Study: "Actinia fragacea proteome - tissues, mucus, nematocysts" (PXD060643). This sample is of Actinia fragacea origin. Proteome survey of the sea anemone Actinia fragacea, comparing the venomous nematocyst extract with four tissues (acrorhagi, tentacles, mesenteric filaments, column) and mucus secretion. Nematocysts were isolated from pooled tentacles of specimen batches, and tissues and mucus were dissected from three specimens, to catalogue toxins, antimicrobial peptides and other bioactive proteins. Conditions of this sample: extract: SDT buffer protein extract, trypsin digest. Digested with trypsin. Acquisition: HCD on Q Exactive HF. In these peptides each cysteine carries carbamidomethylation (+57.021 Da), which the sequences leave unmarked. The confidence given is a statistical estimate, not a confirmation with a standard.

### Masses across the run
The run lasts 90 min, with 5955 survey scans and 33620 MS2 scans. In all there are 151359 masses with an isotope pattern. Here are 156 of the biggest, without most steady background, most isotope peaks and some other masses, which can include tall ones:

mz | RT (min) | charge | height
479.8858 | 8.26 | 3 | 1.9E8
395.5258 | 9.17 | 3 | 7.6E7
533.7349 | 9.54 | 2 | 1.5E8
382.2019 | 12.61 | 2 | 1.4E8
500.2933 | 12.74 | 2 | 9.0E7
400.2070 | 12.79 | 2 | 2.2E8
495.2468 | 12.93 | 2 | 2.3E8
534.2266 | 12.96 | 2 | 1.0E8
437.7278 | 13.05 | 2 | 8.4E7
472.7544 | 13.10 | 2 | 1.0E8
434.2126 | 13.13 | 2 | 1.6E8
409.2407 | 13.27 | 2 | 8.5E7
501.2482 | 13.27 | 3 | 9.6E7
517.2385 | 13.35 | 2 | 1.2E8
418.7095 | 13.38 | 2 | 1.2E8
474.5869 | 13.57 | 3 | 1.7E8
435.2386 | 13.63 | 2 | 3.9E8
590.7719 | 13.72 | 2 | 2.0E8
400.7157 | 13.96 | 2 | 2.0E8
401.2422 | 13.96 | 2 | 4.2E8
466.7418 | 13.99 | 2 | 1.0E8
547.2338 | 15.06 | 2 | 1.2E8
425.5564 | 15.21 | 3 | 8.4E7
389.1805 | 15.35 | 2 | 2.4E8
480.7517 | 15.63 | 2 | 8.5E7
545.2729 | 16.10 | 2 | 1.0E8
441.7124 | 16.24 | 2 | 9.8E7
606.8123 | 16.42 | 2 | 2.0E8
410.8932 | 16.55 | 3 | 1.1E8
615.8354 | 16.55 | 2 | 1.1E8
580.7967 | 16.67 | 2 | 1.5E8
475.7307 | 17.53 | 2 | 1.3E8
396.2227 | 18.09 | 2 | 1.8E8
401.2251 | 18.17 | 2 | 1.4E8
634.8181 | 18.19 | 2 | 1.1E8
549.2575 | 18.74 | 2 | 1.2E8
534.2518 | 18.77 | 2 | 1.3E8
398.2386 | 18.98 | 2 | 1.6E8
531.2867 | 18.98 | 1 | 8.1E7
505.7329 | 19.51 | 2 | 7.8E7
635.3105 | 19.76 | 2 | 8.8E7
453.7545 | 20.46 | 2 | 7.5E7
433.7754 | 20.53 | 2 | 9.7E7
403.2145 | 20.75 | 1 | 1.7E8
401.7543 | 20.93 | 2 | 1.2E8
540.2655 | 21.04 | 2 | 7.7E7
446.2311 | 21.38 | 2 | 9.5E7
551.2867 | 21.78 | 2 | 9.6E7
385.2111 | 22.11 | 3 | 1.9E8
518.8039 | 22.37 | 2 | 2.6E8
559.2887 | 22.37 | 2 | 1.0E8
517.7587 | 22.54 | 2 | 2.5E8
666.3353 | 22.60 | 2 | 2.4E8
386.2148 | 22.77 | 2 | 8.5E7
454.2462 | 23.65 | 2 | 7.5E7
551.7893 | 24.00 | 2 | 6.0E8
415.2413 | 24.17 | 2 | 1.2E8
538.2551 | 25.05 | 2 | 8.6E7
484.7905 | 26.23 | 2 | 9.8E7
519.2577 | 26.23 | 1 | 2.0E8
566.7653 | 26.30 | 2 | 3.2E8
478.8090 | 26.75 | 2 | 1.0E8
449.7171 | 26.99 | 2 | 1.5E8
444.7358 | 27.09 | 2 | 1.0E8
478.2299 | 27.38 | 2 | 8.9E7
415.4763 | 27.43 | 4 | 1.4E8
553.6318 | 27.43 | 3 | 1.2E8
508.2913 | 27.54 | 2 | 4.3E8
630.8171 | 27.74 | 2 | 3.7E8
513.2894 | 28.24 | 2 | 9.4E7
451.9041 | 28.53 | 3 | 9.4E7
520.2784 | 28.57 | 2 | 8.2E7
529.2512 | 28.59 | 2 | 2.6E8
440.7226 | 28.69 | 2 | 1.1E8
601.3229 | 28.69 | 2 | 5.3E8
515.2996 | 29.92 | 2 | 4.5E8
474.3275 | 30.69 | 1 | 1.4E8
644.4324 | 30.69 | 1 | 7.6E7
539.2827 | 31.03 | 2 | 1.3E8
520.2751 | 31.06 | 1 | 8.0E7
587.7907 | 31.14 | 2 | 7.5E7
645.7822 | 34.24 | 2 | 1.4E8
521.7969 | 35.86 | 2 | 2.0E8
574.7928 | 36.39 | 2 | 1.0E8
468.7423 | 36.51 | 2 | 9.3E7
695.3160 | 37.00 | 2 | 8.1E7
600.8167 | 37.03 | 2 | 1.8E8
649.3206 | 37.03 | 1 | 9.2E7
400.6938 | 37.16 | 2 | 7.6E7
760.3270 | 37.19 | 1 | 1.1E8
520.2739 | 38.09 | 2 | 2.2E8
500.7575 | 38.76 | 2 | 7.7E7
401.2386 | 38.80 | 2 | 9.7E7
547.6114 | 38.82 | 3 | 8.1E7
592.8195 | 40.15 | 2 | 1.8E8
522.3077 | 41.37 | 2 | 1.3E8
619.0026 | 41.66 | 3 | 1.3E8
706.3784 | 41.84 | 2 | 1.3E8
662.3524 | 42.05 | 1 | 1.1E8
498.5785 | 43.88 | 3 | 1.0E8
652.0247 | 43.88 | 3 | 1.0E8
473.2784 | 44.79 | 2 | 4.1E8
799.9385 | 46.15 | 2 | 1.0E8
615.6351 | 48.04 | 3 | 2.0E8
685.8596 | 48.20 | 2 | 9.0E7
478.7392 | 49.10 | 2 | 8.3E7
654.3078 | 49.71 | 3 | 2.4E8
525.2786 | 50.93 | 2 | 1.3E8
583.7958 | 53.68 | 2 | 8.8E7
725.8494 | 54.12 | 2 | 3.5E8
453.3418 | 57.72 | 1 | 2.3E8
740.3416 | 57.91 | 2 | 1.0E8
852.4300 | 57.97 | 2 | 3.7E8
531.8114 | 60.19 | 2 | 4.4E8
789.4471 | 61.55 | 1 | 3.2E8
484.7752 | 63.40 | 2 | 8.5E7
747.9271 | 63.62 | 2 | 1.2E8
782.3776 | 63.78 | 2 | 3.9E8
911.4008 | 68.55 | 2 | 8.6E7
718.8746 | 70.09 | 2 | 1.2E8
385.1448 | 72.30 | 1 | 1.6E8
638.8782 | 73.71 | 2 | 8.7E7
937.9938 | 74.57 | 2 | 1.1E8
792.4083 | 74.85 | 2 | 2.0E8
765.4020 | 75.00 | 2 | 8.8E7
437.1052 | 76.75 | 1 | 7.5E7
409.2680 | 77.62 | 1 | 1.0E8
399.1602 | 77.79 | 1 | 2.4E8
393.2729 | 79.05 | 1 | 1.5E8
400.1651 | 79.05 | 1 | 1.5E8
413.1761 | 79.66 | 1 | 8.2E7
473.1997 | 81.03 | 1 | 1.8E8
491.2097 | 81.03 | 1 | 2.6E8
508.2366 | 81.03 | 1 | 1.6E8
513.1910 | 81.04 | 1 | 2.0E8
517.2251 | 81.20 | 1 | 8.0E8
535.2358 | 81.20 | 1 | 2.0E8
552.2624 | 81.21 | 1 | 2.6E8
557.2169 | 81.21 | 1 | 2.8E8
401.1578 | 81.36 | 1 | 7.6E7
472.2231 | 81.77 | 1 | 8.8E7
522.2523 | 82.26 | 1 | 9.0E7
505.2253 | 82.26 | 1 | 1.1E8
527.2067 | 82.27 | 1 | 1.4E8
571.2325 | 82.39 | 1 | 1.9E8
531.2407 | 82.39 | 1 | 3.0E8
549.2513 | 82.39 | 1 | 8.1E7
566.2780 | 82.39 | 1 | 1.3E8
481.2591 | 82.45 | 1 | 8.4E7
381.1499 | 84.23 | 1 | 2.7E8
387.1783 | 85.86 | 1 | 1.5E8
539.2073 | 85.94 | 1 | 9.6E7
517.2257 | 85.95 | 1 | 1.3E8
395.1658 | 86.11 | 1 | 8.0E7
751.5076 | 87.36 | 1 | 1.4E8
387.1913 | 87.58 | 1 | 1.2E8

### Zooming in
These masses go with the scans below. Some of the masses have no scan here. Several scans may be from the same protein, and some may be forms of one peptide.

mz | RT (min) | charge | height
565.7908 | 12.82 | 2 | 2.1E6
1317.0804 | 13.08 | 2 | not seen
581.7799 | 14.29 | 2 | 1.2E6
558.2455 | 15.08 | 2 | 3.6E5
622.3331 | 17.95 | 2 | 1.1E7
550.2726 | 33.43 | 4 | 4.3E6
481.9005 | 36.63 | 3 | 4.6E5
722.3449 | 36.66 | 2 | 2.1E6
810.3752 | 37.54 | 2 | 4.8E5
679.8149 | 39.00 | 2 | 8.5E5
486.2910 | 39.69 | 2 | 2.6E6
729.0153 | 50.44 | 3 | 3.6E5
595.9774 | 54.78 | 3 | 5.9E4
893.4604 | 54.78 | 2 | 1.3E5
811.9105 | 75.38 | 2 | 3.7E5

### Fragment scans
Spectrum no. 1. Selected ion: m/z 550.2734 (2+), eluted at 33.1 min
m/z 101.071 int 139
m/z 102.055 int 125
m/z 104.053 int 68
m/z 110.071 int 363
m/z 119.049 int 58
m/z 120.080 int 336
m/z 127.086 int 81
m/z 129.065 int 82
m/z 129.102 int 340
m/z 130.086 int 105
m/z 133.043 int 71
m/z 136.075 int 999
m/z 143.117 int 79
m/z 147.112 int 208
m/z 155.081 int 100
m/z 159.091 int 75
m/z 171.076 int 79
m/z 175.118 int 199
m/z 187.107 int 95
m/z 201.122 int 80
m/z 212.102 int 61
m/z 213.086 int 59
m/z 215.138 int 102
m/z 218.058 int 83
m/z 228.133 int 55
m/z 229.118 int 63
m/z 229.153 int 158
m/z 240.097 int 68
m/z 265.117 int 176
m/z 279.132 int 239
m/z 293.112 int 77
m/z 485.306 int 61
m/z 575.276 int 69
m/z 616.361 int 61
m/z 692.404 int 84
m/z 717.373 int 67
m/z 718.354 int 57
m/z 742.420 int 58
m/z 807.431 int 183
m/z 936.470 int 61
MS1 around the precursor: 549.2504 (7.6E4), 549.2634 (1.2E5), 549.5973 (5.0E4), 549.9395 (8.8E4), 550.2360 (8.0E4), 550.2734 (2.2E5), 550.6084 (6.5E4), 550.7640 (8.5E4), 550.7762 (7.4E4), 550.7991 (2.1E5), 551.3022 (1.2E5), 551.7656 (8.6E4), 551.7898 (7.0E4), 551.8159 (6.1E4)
Assignment: YEDQYIIR [moderate]
Protein: Adenylate kinase 7-like (LOC116302742, A0A6P8IMA0, Actinia tenebrosa), if the peptide is right
Assignments: immonium Q 101.071; immonium E 102.055; immonium Y 136.075; y1 175.118; a2 265.117; b2 293.112; y5 692.404; y6 807.431; y7 936.470

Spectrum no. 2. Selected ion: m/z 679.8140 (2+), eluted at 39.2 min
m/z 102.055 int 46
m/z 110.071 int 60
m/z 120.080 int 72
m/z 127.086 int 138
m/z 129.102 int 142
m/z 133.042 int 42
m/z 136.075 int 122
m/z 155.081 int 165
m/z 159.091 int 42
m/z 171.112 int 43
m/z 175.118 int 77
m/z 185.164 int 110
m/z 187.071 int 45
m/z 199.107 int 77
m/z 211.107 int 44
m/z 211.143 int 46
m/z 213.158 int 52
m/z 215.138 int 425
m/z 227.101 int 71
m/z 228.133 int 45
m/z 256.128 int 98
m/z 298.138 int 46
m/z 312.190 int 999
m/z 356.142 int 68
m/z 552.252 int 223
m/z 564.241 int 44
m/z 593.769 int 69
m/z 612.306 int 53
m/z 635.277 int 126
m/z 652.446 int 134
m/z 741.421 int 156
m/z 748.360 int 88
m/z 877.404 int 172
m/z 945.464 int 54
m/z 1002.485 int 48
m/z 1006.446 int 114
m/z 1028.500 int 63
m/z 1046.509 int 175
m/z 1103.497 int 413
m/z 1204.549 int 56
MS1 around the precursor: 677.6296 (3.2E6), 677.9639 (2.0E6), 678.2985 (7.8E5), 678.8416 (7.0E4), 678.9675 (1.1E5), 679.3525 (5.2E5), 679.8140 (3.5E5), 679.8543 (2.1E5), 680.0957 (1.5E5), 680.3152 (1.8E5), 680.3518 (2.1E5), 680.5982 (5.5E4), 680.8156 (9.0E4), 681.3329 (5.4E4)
Assignment: GPTPEEIAEMER [very high]
Protein: Adenylate kinase 7-like (LOC116302742, A0A6P8IMA0, Actinia tenebrosa)
Assignments: immonium E 102.055; a2 127.086; b2 155.081; y1 175.118; a3 228.133; b3 256.128; PEE internal 356.142; y9^2+ 552.252; y4 564.241; y10-H2O^2+ 593.769; y5 635.277; y6 748.360; y7 877.404; y8 1006.446; y9 1103.497; y10 1204.549

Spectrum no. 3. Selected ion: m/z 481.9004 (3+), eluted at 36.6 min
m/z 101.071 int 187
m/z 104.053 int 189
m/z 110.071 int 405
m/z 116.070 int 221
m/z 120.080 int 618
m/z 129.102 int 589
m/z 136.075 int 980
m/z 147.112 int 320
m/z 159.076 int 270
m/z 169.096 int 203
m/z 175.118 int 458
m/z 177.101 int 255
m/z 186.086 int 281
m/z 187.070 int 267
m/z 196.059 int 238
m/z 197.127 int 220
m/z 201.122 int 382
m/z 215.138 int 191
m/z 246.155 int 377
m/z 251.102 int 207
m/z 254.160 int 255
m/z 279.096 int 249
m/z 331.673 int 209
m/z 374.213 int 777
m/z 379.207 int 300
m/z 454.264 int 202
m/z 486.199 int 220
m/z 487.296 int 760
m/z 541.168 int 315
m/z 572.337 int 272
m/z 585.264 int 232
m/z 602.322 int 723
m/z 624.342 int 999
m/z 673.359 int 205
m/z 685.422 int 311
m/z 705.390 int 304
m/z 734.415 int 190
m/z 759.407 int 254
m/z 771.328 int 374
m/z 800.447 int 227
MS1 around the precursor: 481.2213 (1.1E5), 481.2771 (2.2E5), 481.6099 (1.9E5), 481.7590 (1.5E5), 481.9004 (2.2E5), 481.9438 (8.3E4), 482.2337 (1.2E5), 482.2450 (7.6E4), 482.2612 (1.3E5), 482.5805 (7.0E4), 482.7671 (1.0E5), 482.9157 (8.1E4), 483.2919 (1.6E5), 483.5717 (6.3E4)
Assignment: VPAMADADADLQAR [very high]
Protein: Charged multivesicular body protein 2a-like (LOC116297379, A0A6P8I1Q4, Actinia tenebrosa)
Assignments: immonium Q 101.071; immonium M 104.053; y1 175.118; b2 197.127; y2 246.155; y3 374.213; PAMAD internal 486.199; y4 487.296; b6 585.264; y5 602.322; y6 673.359; b8 771.328

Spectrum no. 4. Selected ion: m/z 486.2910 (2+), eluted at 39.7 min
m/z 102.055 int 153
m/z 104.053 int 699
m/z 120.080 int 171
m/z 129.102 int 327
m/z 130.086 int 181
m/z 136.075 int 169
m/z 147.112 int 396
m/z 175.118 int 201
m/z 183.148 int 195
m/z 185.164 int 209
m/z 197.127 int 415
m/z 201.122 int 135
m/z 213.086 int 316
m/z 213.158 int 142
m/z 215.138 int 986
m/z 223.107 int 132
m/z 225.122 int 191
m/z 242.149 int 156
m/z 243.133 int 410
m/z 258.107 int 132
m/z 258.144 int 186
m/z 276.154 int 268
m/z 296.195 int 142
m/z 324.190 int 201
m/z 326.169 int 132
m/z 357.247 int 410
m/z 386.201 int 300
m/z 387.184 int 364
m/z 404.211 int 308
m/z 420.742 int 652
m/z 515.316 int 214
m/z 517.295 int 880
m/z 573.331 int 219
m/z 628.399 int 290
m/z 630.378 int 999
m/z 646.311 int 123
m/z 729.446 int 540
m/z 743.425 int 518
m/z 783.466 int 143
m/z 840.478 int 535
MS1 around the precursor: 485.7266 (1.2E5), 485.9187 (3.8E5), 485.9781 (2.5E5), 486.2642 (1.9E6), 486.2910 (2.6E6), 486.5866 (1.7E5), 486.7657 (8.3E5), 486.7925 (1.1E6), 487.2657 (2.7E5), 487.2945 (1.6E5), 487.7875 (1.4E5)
Assignment: LEVILQEK [high]
Protein: Rootletin-like (LOC116308599, A0A6P8J5G4, Actinia tenebrosa)
Assignments: immonium E 102.055; y1-H2O 129.102; y1-NH3 130.086; y1 147.112; VI-CO internal 185.164; VI internal 213.158; a2 215.138; b2-H2O 225.122; LQ internal 242.149; b2 243.133; QE internal 258.107; y2-H2O 258.144; y2 276.154; b3-H2O 324.190; y3-H2O 386.201; y3-NH3 387.184; y3 404.211; y7-H2O^2+ 420.742; y4 517.295; y5 630.378; y6 729.446; y7-H2O 840.478

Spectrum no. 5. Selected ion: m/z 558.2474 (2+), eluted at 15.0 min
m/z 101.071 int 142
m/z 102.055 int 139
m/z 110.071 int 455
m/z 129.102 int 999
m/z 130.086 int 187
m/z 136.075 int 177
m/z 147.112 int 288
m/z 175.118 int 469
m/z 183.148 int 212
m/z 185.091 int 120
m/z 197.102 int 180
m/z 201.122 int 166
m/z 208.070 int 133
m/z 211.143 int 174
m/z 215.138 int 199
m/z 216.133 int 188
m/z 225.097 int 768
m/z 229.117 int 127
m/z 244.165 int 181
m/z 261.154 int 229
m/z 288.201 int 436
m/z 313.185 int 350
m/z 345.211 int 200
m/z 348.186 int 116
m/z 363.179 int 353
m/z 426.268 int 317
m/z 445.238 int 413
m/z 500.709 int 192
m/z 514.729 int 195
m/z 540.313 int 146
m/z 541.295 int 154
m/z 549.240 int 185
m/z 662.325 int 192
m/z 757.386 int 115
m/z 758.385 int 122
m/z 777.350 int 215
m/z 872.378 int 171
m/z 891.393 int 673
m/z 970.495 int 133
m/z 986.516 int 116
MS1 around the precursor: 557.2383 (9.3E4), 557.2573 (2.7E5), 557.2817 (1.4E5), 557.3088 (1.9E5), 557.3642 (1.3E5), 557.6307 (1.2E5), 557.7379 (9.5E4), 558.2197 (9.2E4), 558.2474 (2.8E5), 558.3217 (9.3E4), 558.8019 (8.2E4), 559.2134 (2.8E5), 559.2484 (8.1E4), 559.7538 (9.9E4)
Assignment: SHNDLADMGR [very high]
Protein: N-acetylneuraminate lyase (LOC116307528, A0A6P8J284, Actinia tenebrosa)
Assignments: immonium H 110.071; y1 175.118; a2 197.102; b2 225.097; y3 363.179; y9^2+ 514.729; y5 549.240; y6 662.325; y7 777.350; y8 891.393

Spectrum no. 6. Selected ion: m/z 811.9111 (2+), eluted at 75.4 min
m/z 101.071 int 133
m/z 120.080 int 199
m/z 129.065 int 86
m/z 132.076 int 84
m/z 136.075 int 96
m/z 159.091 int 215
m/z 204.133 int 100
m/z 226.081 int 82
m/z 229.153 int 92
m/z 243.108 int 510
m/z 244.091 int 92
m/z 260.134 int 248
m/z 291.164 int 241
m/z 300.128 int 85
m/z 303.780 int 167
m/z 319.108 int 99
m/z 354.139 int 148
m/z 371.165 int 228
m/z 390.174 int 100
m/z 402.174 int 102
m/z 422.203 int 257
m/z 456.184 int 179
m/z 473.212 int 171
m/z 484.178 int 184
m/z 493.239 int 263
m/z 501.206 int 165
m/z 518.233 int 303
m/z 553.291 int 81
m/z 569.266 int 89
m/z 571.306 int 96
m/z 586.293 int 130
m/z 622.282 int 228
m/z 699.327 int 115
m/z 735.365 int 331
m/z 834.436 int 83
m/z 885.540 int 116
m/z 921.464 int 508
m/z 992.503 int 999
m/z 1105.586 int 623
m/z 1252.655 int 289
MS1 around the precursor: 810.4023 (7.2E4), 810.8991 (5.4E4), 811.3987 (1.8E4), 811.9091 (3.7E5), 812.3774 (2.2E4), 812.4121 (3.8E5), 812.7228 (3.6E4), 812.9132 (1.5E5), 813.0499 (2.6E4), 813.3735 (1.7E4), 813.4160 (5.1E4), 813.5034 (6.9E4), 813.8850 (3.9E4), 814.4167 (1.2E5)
Assignment: AGNQFIASVLEAMSGK [very high]
Protein: Malate dehydrogenase (LOC116287870, A0A6P8H4G2, Actinia tenebrosa)
Assignments: a2 101.071; immonium F 120.080; b2 129.065; y2 204.133; b3-NH3 226.081; b3 243.108; y3 291.164; GNQ internal 300.128; b4-NH3 354.139; b4 371.165; NQF internal 390.174; y4 422.203; y5 493.239; b5-NH3 501.206; b5 518.233; y11^2+ 553.291; y6 622.282; y7 735.365; y8 834.436; y9 921.464; y10 992.503; y11 1105.586; y12 1252.655

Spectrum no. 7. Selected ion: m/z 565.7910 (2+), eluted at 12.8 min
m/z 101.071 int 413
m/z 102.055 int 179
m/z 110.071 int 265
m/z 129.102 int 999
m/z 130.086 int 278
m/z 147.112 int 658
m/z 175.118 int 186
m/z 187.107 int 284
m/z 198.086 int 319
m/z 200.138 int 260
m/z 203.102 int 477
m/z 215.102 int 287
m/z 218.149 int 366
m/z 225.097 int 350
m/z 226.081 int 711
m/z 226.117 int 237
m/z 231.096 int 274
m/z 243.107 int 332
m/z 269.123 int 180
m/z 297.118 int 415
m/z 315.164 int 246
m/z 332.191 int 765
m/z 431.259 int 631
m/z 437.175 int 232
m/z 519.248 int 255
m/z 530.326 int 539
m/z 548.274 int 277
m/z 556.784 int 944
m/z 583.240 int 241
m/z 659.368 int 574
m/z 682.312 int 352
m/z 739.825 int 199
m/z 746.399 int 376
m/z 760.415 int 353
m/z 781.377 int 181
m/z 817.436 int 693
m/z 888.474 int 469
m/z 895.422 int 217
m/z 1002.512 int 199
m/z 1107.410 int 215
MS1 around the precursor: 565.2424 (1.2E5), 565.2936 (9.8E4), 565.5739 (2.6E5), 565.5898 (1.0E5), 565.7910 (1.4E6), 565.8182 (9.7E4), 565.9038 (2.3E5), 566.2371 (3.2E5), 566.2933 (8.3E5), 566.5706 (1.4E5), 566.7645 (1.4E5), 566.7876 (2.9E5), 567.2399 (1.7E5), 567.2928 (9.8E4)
Assignment: QNAGTEVVNAK [very high]
Protein: Malate dehydrogenase (LOC116287870, A0A6P8H4G2, Actinia tenebrosa)
Assignments: a1 101.071; immonium E 102.055; y1-H2O 129.102; y1-NH3 130.086; y1 147.112; y2-H2O 200.138; TE-CO internal 203.102; y2 218.149; b2-H2O 225.097; b2-NH3 226.081; TE internal 231.096; b2 243.107; b3-NH3 297.118; y3-NH3 315.164; y3 332.191; y4 431.259; y5 530.326; parent-H2O^2+ 556.784; b6-H2O 583.240; y6 659.368; b7-H2O 682.312; y7 760.415; b8-H2O 781.377; y8 817.436; y9 888.474; b9-H2O 895.422; y10 1002.512

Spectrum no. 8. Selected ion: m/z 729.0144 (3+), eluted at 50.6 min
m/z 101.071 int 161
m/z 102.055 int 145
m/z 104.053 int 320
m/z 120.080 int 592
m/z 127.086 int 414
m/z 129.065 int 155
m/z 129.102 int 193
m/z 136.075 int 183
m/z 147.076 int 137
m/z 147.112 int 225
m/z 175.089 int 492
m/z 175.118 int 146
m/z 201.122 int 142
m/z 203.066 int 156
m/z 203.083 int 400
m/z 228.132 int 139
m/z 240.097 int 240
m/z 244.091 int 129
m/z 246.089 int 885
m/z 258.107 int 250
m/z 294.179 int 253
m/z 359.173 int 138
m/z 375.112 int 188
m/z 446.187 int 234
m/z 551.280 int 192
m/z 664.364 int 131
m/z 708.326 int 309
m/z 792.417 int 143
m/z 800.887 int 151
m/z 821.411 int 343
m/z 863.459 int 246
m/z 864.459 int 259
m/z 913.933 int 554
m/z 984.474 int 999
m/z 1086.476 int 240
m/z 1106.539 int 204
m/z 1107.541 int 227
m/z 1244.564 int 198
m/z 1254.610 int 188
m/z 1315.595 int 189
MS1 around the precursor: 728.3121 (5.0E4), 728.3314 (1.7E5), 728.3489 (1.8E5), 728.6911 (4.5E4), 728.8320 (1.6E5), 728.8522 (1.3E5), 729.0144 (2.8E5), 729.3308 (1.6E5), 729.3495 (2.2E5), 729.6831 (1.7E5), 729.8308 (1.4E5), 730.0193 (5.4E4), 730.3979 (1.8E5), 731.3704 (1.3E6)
Assignment: MNLPESVVAGTHNTEEGLMR [high]
Protein: Adenylate kinase 7-like (LOC116302742, A0A6P8IMA0, Actinia tenebrosa)
Assignments: immonium E 102.055; immonium M 104.053; y1 175.118; VAG internal 228.132; b2 246.089; b3 359.173; y15^2+ 800.887; y17^2+ 913.933; y11 1244.564; y12 1315.595

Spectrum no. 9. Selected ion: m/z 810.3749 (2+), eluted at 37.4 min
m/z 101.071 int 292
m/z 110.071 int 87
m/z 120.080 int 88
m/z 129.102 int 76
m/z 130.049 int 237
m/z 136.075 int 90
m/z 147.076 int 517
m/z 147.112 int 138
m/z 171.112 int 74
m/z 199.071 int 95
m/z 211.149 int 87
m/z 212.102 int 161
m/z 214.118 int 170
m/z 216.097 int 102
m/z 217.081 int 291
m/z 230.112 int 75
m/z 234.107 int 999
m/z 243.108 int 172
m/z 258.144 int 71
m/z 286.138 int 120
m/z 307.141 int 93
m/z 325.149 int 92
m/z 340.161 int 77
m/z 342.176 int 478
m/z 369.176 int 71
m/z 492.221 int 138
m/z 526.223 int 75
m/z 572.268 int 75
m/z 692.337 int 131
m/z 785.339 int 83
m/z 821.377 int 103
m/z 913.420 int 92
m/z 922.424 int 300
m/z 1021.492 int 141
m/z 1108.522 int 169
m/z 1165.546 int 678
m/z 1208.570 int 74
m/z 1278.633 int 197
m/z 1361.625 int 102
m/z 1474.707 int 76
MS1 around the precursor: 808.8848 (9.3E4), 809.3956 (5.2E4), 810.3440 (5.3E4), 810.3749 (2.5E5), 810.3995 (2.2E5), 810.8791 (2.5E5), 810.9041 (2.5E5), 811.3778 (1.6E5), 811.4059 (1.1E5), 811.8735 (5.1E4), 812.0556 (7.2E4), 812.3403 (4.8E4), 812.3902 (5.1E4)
Assignment: NPAEAQYDGIEDVAK [low]
Protein: Importin-5-like (LOC116307197, A0A6P8J111, Actinia tenebrosa), if the peptide is right
Assignments: immonium Q 101.071; y1-H2O 129.102; immonium Y 136.075; y1 147.112; b2 212.102; y11 1208.570
Likely also present: VNQIGSVTESINACK [z=2] - b2 214.118; y2 307.141; b3 342.176; y4 492.221; y6 692.337; y7 821.377; y8 922.424; y9 1021.492; y11 1165.546; y12 1278.633

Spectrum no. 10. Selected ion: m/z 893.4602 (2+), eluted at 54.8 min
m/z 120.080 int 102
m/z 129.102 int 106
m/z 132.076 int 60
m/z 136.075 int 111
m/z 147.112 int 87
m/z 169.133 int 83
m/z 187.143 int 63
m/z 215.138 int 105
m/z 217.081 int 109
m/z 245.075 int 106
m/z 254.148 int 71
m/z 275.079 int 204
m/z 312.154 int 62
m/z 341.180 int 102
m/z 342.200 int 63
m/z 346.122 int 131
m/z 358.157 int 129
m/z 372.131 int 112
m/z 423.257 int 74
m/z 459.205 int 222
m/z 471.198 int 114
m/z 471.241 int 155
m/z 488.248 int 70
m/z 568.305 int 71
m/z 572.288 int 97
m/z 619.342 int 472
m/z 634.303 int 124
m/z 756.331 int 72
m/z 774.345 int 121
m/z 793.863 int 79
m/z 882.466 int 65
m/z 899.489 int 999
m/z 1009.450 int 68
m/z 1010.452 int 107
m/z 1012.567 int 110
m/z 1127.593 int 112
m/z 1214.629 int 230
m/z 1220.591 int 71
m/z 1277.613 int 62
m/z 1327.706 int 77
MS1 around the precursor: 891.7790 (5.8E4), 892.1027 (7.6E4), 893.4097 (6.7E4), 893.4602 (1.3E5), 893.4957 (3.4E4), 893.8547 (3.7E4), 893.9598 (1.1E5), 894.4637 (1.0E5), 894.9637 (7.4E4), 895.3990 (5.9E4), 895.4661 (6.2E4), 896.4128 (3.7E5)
Assignment: LTDELSDIPAAASGIANK [high]
Protein: Charged multivesicular body protein 2a-like (LOC116297379, A0A6P8I1Q4, Actinia tenebrosa)
Assignments: y1-H2O 129.102; y1 147.112; a2 187.143; b2 215.138; TD internal 217.081; DE internal 245.075; b3-H2O 312.154; TDE internal 346.122; DEL internal 358.157; b4 459.205; b5 572.288; b7-H2O 756.331; b7 774.345; y10-NH3 882.466; y10 899.489; y11 1012.567; y12 1127.593; y13 1214.629; y14 1327.706

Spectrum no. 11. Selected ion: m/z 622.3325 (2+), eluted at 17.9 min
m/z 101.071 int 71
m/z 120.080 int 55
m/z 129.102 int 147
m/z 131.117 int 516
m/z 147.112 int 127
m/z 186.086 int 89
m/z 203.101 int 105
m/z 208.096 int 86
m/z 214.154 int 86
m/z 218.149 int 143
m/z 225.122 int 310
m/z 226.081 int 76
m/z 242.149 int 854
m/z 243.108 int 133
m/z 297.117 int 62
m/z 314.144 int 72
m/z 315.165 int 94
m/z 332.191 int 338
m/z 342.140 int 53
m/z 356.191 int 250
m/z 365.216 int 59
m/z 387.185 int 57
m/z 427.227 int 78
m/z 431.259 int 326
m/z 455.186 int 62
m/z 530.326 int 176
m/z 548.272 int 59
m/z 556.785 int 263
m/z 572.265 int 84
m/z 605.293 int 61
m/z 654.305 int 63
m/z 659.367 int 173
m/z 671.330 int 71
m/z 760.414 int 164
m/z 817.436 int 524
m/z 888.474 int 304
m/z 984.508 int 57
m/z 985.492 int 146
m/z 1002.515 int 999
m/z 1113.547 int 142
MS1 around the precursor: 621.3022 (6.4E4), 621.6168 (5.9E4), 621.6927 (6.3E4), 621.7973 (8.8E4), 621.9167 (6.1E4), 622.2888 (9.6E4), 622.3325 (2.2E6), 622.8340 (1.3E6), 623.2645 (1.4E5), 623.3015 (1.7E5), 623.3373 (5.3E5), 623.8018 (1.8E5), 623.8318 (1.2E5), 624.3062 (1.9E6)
Against scan 7, this peptide measures about 113.08 Da heavier. The peaks in common include scan 7's y3, y4, y5, y6, y7, y8, y9 and y10. Shifted by that mass: scan 7's b2 to 356.191 (b3 here).
Assignment: IQNAGTEVVNAK [very high]
Protein: Malate dehydrogenase (LOC116287870, A0A6P8H4G2, Actinia tenebrosa)
Assignments: immonium Q 101.071; y1-H2O 129.102; y1 147.112; NA internal 186.086; a2 214.154; y2 218.149; b2-NH3 225.122; b2 242.149; QN internal 243.108; QNA internal 314.144; y3-NH3 315.165; y3 332.191; b3 356.191; GTEV internal 387.185; b4 427.227; y4 431.259; y5 530.326; y11-H2O^2+ 556.785; y6 659.367; y7 760.414; y8 817.436; y9 888.474; y10-H2O 984.508; y10-NH3 985.492; y10 1002.515; y11-NH3 1113.547

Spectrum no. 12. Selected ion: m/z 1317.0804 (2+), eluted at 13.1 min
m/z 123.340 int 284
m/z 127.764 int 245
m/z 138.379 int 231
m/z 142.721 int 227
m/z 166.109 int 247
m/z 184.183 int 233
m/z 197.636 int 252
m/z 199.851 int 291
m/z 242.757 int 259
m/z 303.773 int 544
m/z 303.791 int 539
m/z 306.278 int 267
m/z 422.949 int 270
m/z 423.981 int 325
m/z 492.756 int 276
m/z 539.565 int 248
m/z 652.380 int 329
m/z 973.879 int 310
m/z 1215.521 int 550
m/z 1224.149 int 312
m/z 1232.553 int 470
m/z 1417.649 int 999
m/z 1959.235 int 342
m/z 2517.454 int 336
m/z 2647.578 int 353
Assignment: no reliable match

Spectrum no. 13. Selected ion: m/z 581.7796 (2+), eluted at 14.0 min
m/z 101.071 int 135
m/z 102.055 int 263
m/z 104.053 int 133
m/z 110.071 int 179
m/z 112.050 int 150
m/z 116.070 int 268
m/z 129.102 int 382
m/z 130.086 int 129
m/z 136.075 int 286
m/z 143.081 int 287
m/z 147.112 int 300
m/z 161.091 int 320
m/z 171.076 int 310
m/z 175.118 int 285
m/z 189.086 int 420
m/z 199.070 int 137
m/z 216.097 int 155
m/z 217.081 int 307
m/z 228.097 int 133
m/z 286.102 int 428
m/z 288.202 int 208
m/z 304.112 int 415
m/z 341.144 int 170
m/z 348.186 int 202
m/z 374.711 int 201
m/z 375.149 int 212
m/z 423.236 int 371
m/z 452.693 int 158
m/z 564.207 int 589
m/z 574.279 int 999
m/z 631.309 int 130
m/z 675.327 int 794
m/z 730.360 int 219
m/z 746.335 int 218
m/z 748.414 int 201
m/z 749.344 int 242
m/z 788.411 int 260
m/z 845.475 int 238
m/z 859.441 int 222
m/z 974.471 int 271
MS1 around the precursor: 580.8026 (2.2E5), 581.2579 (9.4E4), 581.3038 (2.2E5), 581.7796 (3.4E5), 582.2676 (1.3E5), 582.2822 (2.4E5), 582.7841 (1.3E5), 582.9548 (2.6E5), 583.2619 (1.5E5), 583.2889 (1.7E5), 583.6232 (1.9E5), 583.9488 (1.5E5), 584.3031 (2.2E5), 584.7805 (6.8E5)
Assignment: STDALTPENSK [very high]
Protein: Transporter (LOC116286878, A0A6P8GYN5, Actinia tenebrosa)
Assignments: immonium E 102.055; y1-H2O 129.102; y1-NH3 130.086; y1 147.112; a2 161.091; b2-H2O 171.076; b2 189.086; TD-H2O internal 199.070; TD internal 217.081; b3-H2O 286.102; b3 304.112; PEN internal 341.144; y3 348.186; b4 375.149; y5 574.279; y6 675.327; y7 788.411; y8 859.441; y9 974.471

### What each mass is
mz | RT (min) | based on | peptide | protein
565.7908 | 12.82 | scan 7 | QNAGTEVVNAK | Malate dehydrogenase (A0A6P8H4G2)
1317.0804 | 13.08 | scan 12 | unknown | -
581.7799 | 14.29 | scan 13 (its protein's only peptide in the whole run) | STDALTPENSK | Transporter (A0A6P8GYN5) (rests on one peptide)
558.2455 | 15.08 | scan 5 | SHNDLADMGR | N-acetylneuraminate lyase (A0A6P8J284)
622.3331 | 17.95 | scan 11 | IQNAGTEVVNAK | Malate dehydrogenase (A0A6P8H4G2)
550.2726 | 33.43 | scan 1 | YEDQYIIR (uncertain) | Adenylate kinase 7-like (A0A6P8IMA0), if the peptide is right
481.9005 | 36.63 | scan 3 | VPAMADADADLQAR | Charged multivesicular body protein 2a-like (A0A6P8I1Q4)
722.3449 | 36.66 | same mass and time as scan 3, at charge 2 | VPAMADADADLQAR | Charged multivesicular body protein 2a-like (A0A6P8I1Q4)
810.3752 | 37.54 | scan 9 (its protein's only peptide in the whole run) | NPAEAQYDGIEDVAK (uncertain) | Importin-5-like (A0A6P8J111), if the peptide is right (rests on one peptide)
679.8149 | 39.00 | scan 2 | GPTPEEIAEMER | Adenylate kinase 7-like (A0A6P8IMA0)
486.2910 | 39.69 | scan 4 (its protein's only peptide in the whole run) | LEVILQEK | Rootletin-like (A0A6P8J5G4) (rests on one peptide)
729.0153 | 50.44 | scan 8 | MNLPESVVAGTHNTEEGLMR | Adenylate kinase 7-like (A0A6P8IMA0)
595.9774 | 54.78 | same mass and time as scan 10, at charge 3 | LTDELSDIPAAASGIANK | Charged multivesicular body protein 2a-like (A0A6P8I1Q4)
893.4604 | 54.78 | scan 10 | LTDELSDIPAAASGIANK | Charged multivesicular body protein 2a-like (A0A6P8I1Q4)
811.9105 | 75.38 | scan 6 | AGNQFIASVLEAMSGK | Malate dehydrogenase (A0A6P8H4G2)

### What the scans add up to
- Scans 2 and 8: 2 peptides of Adenylate kinase 7-like (LOC116302742, A0A6P8IMA0, Actinia tenebrosa). These scans cover residues 519-538 and 595-606 of its 706 residues. Scan 1 may belong here too.
- Scans 3 and 10: 2 peptides of Charged multivesicular body protein 2a-like (LOC116297379, A0A6P8I1Q4, Actinia tenebrosa). These scans cover residues 177-194 and 202-215 of its 222 residues.
- Scans 6, 7 and 11: 3 peptides of Malate dehydrogenase (LOC116287870, A0A6P8H4G2, Actinia tenebrosa). These scans cover residues 235-246 and 259-274 of its 341 residues.